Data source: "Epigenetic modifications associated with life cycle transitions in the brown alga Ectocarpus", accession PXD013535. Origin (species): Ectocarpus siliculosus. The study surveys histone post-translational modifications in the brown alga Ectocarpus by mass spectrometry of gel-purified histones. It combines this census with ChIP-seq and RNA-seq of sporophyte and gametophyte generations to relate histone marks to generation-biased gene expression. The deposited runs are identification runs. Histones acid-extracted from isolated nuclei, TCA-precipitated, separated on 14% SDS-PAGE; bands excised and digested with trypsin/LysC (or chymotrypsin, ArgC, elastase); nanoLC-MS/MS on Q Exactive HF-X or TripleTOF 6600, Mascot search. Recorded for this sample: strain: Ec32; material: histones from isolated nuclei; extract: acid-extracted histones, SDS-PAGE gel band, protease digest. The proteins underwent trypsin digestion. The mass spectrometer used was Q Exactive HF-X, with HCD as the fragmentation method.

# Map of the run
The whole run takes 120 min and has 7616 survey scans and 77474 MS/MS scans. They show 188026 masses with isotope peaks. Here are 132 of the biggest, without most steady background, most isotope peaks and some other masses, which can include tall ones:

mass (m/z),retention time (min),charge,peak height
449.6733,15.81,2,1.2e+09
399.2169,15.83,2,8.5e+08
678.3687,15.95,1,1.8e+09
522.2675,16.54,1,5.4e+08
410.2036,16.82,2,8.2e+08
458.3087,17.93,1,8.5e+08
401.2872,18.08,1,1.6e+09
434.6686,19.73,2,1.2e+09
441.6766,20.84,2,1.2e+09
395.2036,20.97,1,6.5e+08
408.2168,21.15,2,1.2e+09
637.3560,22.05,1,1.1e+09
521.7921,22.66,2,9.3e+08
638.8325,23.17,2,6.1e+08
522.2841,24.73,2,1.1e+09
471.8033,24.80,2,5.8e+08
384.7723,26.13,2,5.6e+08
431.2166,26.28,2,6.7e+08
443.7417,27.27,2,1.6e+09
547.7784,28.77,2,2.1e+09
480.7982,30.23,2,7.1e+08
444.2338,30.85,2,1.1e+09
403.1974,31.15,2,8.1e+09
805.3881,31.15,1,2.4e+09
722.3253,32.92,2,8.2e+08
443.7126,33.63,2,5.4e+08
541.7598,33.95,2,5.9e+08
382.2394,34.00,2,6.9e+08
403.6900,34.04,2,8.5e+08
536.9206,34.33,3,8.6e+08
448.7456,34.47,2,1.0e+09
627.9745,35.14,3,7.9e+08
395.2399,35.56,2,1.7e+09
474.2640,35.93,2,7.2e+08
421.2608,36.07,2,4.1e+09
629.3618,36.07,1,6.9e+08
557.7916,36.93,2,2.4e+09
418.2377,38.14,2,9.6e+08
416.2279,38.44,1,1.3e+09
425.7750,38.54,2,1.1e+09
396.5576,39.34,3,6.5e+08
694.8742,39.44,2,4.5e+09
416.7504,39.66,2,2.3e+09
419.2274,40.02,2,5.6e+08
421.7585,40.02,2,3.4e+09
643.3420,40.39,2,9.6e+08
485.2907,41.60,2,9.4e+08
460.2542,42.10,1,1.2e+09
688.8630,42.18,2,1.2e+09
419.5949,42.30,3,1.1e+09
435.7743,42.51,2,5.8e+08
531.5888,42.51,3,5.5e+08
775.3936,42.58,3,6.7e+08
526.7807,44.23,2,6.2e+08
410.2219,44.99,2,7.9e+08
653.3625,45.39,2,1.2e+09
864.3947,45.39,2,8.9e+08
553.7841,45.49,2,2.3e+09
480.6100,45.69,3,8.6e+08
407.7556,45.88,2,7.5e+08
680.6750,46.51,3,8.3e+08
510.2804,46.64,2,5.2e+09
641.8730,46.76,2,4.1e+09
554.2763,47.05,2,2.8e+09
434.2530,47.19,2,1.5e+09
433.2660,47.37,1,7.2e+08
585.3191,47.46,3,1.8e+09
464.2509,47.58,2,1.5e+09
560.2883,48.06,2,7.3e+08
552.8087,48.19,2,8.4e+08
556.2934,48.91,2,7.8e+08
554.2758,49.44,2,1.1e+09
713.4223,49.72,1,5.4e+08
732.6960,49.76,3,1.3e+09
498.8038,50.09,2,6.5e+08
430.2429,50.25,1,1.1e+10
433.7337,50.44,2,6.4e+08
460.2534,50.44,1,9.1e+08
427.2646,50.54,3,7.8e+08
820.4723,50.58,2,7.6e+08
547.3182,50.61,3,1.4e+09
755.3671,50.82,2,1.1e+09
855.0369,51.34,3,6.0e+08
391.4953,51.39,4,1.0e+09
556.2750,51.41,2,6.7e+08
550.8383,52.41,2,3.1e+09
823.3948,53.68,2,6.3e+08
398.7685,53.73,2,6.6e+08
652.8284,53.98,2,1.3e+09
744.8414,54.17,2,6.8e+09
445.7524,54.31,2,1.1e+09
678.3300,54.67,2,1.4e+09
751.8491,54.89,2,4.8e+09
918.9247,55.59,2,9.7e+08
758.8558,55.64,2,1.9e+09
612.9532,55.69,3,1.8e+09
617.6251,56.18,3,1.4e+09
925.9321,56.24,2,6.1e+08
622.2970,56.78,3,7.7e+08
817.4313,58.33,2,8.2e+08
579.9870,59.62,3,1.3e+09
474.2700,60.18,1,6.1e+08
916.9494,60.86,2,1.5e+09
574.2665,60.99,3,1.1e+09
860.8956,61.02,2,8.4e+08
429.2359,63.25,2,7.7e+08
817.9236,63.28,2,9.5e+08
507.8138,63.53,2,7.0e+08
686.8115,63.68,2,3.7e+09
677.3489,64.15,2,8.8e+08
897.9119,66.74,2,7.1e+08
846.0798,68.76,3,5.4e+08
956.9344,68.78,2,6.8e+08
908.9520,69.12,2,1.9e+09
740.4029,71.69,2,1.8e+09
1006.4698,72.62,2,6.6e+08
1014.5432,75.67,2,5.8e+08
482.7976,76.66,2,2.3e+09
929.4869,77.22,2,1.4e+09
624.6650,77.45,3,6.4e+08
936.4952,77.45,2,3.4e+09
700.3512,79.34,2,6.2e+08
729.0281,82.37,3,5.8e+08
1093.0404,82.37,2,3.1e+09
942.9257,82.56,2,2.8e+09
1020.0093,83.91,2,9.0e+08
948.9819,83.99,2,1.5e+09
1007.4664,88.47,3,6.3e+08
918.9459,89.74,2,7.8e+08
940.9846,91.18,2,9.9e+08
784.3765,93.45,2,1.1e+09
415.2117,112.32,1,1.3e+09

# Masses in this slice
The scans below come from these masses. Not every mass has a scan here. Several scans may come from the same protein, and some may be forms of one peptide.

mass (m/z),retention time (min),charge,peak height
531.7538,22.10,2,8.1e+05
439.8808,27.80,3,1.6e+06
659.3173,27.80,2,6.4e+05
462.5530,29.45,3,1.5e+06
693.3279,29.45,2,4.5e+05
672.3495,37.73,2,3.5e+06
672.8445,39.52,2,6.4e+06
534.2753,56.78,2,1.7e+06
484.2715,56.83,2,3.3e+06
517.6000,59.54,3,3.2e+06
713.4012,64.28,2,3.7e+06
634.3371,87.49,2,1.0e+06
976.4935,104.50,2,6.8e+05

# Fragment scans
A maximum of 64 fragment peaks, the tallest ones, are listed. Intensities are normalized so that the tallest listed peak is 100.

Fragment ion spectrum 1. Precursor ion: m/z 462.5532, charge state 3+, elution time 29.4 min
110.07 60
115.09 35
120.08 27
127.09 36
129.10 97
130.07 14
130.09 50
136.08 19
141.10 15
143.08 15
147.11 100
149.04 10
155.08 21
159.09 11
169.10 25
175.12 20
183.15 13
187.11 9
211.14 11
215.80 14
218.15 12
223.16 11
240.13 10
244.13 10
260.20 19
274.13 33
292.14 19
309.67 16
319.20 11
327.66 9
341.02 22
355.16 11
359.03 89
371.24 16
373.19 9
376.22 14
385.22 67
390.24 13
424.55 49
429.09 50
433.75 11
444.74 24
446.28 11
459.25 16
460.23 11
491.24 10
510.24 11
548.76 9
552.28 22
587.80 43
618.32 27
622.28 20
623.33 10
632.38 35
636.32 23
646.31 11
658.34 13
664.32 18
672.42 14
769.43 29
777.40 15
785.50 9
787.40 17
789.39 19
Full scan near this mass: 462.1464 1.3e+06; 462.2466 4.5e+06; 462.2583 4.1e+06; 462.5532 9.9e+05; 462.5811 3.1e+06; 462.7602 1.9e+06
Labelled peaks:
| m/z | ion |
|---|---|
| 110.07 | immonium H |
| 115.09 | a2+ |
| 120.08 | immonium F |
| 143.08 | b2+ |
| 175.12 | y1+ |
| 371.24 | y3+ |
| 491.24 | y9++ |
| 548.76 | y10++ |
| 622.28 | y11++ |
| 787.40 | y7+ |
Call: AAFDGHESAEPVR
Estimated confidence: 99%
Source protein: Heat shock protein 70 (Hsp, D7FKB7)
Likely also present: GPHSVWLK/2 at m/z 462.26, with y1+ 147.11, b2+ 155.08, y2+ 260.20, b3+ 292.14, y3+ 446.28, y5+ 632.38, b6+ 664.32, y6+ 769.43, b7+ 777.40

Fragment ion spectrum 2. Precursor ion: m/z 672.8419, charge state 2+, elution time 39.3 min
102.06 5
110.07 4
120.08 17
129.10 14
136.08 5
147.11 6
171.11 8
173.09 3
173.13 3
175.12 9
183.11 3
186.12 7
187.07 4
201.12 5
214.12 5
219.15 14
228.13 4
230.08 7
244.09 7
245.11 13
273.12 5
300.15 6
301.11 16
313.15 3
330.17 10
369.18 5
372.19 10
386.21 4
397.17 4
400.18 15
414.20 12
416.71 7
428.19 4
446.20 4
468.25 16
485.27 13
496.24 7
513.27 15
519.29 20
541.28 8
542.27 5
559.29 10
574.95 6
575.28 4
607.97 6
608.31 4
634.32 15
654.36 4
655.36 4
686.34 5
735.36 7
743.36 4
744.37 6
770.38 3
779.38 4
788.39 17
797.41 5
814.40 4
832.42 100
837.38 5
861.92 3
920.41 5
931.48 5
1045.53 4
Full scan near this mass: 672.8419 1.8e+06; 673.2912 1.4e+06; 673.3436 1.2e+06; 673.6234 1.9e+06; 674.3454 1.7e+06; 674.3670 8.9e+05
Labelled peaks:
| m/z | ion |
|---|---|
| 102.06 | immonium E |
| 171.11 | b2+ |
| 175.12 | y1+ |
| 300.15 | b3+ |
| 301.11 | GEN internal |
| 386.21 | a4+ |
| 397.17 | b4-NH3+ |
| 400.18 | GENV internal |
| 414.20 | b4+ |
| 416.71 | y8++ |
| 485.27 | a5+ |
| 496.24 | b5-NH3+ |
| 513.27 | b5+ |
| 519.29 | y5+ |
| 634.32 | y6+ |
| 735.36 | y7+ |
| 814.40 | y8-H2O+ |
| 832.42 | y8+ |
| 931.48 | y9+ |
| 1045.53 | y10+ |
Call: IGENVPTN(deam)GVTSR
Estimated confidence: 99%
Source protein: Heat shock protein 70 (Hsp, D7FKB7)

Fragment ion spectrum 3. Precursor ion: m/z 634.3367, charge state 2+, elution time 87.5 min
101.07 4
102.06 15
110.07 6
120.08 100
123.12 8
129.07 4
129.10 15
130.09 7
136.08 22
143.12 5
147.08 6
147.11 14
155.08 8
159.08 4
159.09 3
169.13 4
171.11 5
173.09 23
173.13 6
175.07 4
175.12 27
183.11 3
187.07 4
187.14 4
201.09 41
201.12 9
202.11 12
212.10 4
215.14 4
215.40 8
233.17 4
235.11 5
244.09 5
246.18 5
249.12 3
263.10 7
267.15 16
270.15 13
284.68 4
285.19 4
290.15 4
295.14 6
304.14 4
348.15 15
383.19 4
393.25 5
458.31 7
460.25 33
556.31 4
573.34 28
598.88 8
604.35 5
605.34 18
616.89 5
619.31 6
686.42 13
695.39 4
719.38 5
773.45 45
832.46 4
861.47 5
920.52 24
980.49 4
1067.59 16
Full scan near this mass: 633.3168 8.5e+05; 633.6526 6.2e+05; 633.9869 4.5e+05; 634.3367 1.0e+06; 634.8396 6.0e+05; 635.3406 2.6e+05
Labelled peaks:
| m/z | ion |
|---|---|
| 102.06 | immonium E |
| 120.08 | immonium F |
| 143.12 | IG-CO internal |
| 171.11 | IG internal |
| 173.09 | a2+ |
| 175.12 | y1+ |
| 201.09 | b2+ |
| 235.11 | FS internal |
| 267.15 | FF-CO internal |
| 290.15 | y2+ |
| 295.14 | FF internal |
| 348.15 | b3+ |
| 460.25 | y4+ |
| 556.31 | y5-NH3+ |
| 573.34 | y5+ |
| 686.42 | y6+ |
| 773.45 | y7+ |
| 920.52 | y8+ |
| 1067.59 | y9+ |
Call: AEFFSLIGLDR
Estimated confidence: 99%
Source protein: GTP cyclohydrolase 1 (Esi_0339_0028, D7FY40)

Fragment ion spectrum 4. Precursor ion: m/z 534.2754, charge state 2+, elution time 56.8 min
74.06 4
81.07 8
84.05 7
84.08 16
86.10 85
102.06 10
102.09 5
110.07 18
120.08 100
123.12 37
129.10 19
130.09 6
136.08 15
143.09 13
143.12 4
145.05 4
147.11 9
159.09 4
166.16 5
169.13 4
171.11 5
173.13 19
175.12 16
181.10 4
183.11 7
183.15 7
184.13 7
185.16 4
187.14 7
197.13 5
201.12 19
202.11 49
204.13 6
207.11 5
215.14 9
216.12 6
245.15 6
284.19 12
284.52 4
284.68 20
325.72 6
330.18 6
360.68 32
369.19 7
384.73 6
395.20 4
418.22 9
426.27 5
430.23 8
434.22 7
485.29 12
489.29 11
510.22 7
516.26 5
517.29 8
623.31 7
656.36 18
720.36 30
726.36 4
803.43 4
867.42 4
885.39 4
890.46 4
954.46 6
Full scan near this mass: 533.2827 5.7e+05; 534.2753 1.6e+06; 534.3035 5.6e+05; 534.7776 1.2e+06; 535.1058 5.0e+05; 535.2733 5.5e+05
Labelled peaks:
| m/z | ion |
|---|---|
| 74.06 | immonium T |
| 84.08 | immonium K-NH3 |
| 86.10 | immonium L/I |
| 120.08 | immonium F |
| 129.10 | y1-H2O+ |
| 130.09 | y1-NH3+ |
| 147.11 | y1+ |
| 173.13 | a2+ |
| 183.11 | b2-H2O+ |
| 201.12 | b2+ |
| 330.18 | b3-H2O+ |
| 360.68 | y6++ |
| 395.20 | y3+ |
| 434.22 | y7++ |
| 510.22 | y4+ |
| 623.31 | y5+ |
| 656.36 | y6-CH4SO+ |
| 720.36 | y6+ |
| 803.43 | y7-CH4SO+ |
| 867.42 | y7+ |
| 890.46 | y8-CH4SO+ |
| 954.46 | y8+ |
Call: ISFPLDM(ox)TK
Estimated confidence: 99%
Source protein: Heat shock protein 70 (Hsp, D7FKB7)

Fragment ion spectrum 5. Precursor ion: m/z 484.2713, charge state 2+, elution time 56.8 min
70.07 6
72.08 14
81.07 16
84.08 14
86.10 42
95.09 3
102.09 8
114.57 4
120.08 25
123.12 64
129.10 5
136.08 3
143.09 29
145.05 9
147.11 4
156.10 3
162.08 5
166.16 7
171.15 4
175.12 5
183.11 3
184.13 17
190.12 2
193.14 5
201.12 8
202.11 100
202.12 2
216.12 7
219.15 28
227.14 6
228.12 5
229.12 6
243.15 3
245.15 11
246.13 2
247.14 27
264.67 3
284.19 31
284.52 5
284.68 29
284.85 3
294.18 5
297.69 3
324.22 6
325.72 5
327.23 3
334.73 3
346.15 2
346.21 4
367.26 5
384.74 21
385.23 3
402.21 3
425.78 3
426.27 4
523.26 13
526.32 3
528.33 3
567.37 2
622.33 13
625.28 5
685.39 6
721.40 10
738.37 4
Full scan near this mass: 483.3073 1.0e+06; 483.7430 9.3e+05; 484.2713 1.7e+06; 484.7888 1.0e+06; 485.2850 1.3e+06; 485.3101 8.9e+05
Labelled peaks:
| m/z | ion |
|---|---|
| 72.08 | immonium V |
| 120.08 | immonium F |
| 175.12 | y1+ |
| 219.15 | a2+ |
| 247.14 | b2+ |
| 346.21 | b3+ |
| 523.26 | y5+ |
| 622.33 | y6+ |
| 721.40 | y7+ |
Call: VFVVGGFSR
Estimated confidence: 99%
Source protein: Heat shock protein 70 (Hsp, D7FKB7)

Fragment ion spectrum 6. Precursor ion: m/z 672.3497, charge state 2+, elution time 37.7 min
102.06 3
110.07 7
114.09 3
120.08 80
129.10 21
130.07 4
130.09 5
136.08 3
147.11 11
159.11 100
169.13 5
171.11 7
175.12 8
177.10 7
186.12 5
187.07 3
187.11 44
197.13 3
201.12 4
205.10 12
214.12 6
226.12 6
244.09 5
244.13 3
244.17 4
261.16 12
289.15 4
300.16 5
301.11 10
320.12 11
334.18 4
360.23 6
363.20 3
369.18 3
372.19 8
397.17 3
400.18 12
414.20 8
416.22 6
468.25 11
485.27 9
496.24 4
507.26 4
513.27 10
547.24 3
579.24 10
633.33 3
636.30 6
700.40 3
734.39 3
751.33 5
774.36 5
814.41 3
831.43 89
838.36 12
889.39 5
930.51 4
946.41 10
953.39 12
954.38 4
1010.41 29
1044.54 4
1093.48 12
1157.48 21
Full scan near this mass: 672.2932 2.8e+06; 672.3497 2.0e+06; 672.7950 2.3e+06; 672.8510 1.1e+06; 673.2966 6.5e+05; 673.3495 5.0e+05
Relative to scan 2, the neutral mass is about 0.98 Da lighter. Recurring here: scan 2's b2+, b3+, b4+, b5+ and y1+. Shifted by that mass, divided by the ion's charge: that scan's y6+ to 633.33, y8+ to 831.43, y8++ to 416.22, y9+ to 930.51, y10+ to 1044.54.
Labelled peaks:
| m/z | ion |
|---|---|
| 102.06 | immonium E |
| 171.11 | b2+ |
| 175.12 | y1+ |
| 300.16 | b3+ |
| 301.11 | GEN internal |
| 363.20 | y3+ |
| 372.19 | TNGV internal |
| 397.17 | b4-NH3+ |
| 400.18 | GENV internal |
| 414.20 | b4+ |
| 416.22 | y8++ |
| 485.27 | a5+ |
| 496.24 | b5-NH3+ |
| 513.27 | b5+ |
| 633.33 | y6+ |
| 814.41 | y8-NH3+ |
| 831.43 | y8+ |
| 930.51 | y9+ |
| 1044.54 | y10+ |
Call: IGENVPTNGVTSR
Estimated confidence: 99%
Source protein: Heat shock protein 70 (Hsp, D7FKB7)
Likely also present: SVFGDSDEM(ox)VNK/2 at m/z 672.29, with y1+ 147.11, b2+ 187.11, y2+ 261.16, b3+ 334.18, y3+ 360.23, y4+ 507.26, y5+ 636.30, y6+ 751.33, y7+ 838.36, y8+ 953.39, y9+ 1010.41, y10+ 1157.48

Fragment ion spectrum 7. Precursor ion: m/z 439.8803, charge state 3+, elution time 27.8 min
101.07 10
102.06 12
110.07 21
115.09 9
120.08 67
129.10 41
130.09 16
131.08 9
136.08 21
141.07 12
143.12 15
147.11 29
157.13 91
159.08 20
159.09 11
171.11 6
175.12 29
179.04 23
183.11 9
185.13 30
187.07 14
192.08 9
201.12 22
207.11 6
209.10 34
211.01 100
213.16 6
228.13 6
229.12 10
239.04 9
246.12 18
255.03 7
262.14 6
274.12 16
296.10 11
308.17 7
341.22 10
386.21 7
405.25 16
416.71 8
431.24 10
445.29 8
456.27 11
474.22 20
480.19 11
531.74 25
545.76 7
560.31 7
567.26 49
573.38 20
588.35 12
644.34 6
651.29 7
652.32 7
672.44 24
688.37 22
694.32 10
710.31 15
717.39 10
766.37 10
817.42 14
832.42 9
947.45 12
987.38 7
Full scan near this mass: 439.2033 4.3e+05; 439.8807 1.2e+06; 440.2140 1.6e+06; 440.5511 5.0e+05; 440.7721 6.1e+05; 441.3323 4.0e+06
Labelled peaks:
| m/z | ion |
|---|---|
| 102.06 | immonium E |
| 129.10 | y1-H2O+ |
| 130.09 | y1-NH3+ |
| 147.11 | y1+ |
| 157.13 | a2+ |
| 185.13 | b2+ |
| 262.14 | y2+ |
| 416.71 | y7++ |
| 474.22 | y8++ |
| 531.74 | y9++ |
| 567.26 | y10++ |
| 588.35 | y5+ |
| 717.39 | y6+ |
| 832.42 | y7+ |
| 947.45 | y8+ |
Call: ALADDDEGRLDK
Estimated confidence: 99%
Source protein: GTP cyclohydrolase 1 (Esi_0339_0028, D7FY40)

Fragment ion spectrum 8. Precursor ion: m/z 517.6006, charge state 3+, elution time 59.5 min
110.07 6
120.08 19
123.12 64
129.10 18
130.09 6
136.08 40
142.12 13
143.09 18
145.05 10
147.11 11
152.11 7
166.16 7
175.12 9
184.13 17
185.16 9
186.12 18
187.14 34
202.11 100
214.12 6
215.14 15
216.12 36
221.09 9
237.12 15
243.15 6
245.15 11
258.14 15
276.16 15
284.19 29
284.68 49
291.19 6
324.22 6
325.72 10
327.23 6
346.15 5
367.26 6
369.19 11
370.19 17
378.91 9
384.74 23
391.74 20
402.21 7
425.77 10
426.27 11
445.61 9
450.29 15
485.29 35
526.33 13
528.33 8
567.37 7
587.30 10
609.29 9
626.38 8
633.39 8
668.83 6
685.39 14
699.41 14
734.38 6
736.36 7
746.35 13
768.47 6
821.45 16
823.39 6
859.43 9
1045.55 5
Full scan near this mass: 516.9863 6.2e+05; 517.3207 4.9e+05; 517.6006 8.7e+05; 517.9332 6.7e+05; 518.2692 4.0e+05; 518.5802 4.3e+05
Labelled peaks:
| m/z | ion |
|---|---|
| 110.07 | immonium H |
| 120.08 | immonium F |
| 129.10 | y1-H2O+ |
| 130.09 | y1-NH3+ |
| 136.08 | immonium Y |
| 147.11 | y1+ |
| 187.14 | a2+ |
| 215.14 | b2+ |
| 258.14 | y2-H2O+ |
| 276.16 | y2+ |
| 587.30 | y11++ |
| 609.29 | y5+ |
| 668.83 | y12++ |
| 746.35 | y6+ |
| 859.43 | y7+ |
Call: LTYGASVLHAFDEK
Estimated confidence: 99%
Source protein: Heat shock protein 70 (Hsp, D7FKB7)

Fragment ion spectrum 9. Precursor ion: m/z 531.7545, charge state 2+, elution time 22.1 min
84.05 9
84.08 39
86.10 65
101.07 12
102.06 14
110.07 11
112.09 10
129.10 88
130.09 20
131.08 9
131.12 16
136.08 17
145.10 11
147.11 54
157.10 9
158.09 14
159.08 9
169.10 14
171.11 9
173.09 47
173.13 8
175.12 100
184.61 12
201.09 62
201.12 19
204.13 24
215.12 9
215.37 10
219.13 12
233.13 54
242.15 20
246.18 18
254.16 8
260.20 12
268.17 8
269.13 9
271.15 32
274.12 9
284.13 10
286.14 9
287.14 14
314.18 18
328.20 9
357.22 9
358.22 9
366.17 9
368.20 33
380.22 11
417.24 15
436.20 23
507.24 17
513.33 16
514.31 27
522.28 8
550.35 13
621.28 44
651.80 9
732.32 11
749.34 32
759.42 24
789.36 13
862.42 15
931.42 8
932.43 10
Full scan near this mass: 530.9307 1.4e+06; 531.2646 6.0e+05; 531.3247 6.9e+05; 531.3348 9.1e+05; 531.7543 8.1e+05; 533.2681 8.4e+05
Labelled peaks:
| m/z | ion |
|---|---|
| 84.05 | immonium E-H2O |
| 86.10 | immonium L/I |
| 101.07 | immonium Q |
| 102.06 | immonium E |
| 112.09 | immonium R-NH3 |
| 158.09 | y1-NH3+ |
| 173.09 | a2+ |
| 175.12 | y1+ |
| 201.09 | b2+ |
| 366.17 | y6-H2O++ |
| 436.20 | y3+ |
| 507.24 | y4+ |
| 621.28 | y5+ |
| 749.34 | y6+ |
| 862.42 | y7+ |
Call: AELQNASC(pam)R
Estimated confidence: 75%
Alternatives: something else 25%
Source protein: Heat shock protein 70 (Hsp, D7FKB7), if the peptide is right

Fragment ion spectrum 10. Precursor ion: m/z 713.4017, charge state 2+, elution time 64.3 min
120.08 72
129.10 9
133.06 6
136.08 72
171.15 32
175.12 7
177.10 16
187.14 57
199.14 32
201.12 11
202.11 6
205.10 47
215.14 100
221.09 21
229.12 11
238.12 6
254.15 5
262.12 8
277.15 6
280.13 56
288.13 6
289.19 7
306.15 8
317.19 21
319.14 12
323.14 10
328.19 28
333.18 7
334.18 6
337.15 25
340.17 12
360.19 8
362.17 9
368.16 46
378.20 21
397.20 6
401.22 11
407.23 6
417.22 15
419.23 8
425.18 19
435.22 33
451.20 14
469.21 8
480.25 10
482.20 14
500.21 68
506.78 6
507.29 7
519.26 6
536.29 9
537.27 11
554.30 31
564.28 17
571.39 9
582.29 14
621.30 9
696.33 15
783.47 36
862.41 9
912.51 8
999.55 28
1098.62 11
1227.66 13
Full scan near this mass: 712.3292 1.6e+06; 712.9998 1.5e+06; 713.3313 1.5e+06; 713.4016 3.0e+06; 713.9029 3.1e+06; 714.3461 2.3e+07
Labelled peaks:
| m/z | ion |
|---|---|
| 171.15 | a2+ |
| 175.12 | y1+ |
| 199.14 | b2+ |
| 328.19 | b3+ |
| 571.39 | y5+ |
| 783.47 | y7+ |
| 912.51 | y8+ |
| 999.55 | y9+ |
| 1098.62 | y10+ |
| 1227.66 | y11+ |
Call: VVEVSEPDIAIVR
Estimated confidence: 99%
Source protein: Heat shock protein 70 (Hsp, D7FKB7)

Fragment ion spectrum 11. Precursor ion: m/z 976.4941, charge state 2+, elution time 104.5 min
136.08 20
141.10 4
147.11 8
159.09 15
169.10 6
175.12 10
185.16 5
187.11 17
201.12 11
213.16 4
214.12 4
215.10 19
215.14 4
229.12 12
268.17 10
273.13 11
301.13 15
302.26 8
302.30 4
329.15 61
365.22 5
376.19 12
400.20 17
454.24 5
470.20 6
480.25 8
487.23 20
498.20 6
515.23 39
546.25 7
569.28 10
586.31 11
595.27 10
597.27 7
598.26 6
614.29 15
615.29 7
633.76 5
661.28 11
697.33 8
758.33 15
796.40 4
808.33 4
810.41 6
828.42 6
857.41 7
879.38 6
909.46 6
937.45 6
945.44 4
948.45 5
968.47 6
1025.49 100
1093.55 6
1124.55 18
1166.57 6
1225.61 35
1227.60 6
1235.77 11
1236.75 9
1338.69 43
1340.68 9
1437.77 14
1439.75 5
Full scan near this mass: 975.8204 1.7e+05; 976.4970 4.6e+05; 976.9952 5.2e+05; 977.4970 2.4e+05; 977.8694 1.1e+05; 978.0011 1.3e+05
Labelled peaks:
| m/z | ion |
|---|---|
| 136.08 | immonium Y |
| 141.10 | PA-CO internal |
| 147.11 | y1+ |
| 159.09 | immonium W |
| 169.10 | PA internal |
| 185.16 | VL-CO internal |
| 187.11 | a2+ |
| 201.12 | y2-NH3+ |
| 213.16 | VL internal |
| 214.12 | VN internal |
| 215.10 | b2+ |
| 215.14 | LT internal |
| 268.17 | VPA internal |
| 273.13 | NW-CO internal |
| 301.13 | NW internal |
| 329.15 | b3+ |
| 365.22 | y3+ |
| 400.20 | VNW internal |
| 480.25 | y4+ |
| 487.23 | a4+ |
| 498.20 | b4-NH3+ |
| 515.23 | b4+ |
| 546.25 | PAVYD internal |
| 595.27 | y5+ |
| 597.27 | b5-NH3+ |
| 614.29 | b5+ |
| 758.33 | y6+ |
| 810.41 | b7-H2O+ |
| 828.42 | b7+ |
| 857.41 | y7+ |
| 1025.49 | y9+ |
| 1124.55 | y10+ |
| 1225.61 | y11+ |
| 1338.69 | y12+ |
| 1340.68 | b12-NH3+ |
| 1437.77 | y13+ |
Call: DVNWVLTVPAVYDDFAK
Estimated confidence: 99%
Source protein: Heat shock protein 70 (Hsp, D7FKB7)

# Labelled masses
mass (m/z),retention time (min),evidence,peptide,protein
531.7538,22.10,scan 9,AELQNASC(pam)R (uncertain),"Hsp, if the peptide is right"
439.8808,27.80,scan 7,ALADDDEGRLDK,GTP cyclohydrolase 1 (D7FY40)
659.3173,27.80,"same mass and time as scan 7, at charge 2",ALADDDEGRLDK,GTP cyclohydrolase 1 (D7FY40)
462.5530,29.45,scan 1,AAFDGHESAEPVR,Hsp
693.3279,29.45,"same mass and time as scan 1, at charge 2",AAFDGHESAEPVR,Hsp
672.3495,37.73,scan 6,IGENVPTNGVTSR,Hsp
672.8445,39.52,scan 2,IGENVPTN(deam)GVTSR,Hsp
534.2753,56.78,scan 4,ISFPLDM(ox)TK,Hsp
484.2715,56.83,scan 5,VFVVGGFSR,Hsp
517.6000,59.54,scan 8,LTYGASVLHAFDEK,Hsp
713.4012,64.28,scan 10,VVEVSEPDIAIVR,Hsp
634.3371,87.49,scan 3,AEFFSLIGLDR,GTP cyclohydrolase 1 (D7FY40)
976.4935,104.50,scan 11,DVNWVLTVPAVYDDFAK,Hsp

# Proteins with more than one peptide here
- Scans 1, 2, 4, 5, 6, 8, 10 and 11: 7 peptides of Heat shock protein 70 (Hsp, D7FKB7). These scans cover residues 251-267, 397-409, 487-495, 514-526, 545-558, 592-604 and 643-651 of its 707 residues. Scan 9 may belong here too.
- Scans 3 and 7: 2 peptides of GTP cyclohydrolase 1 (Esi_0339_0028, D7FY40). These scans cover residues 63-74 and 246-256 of its 256 residues.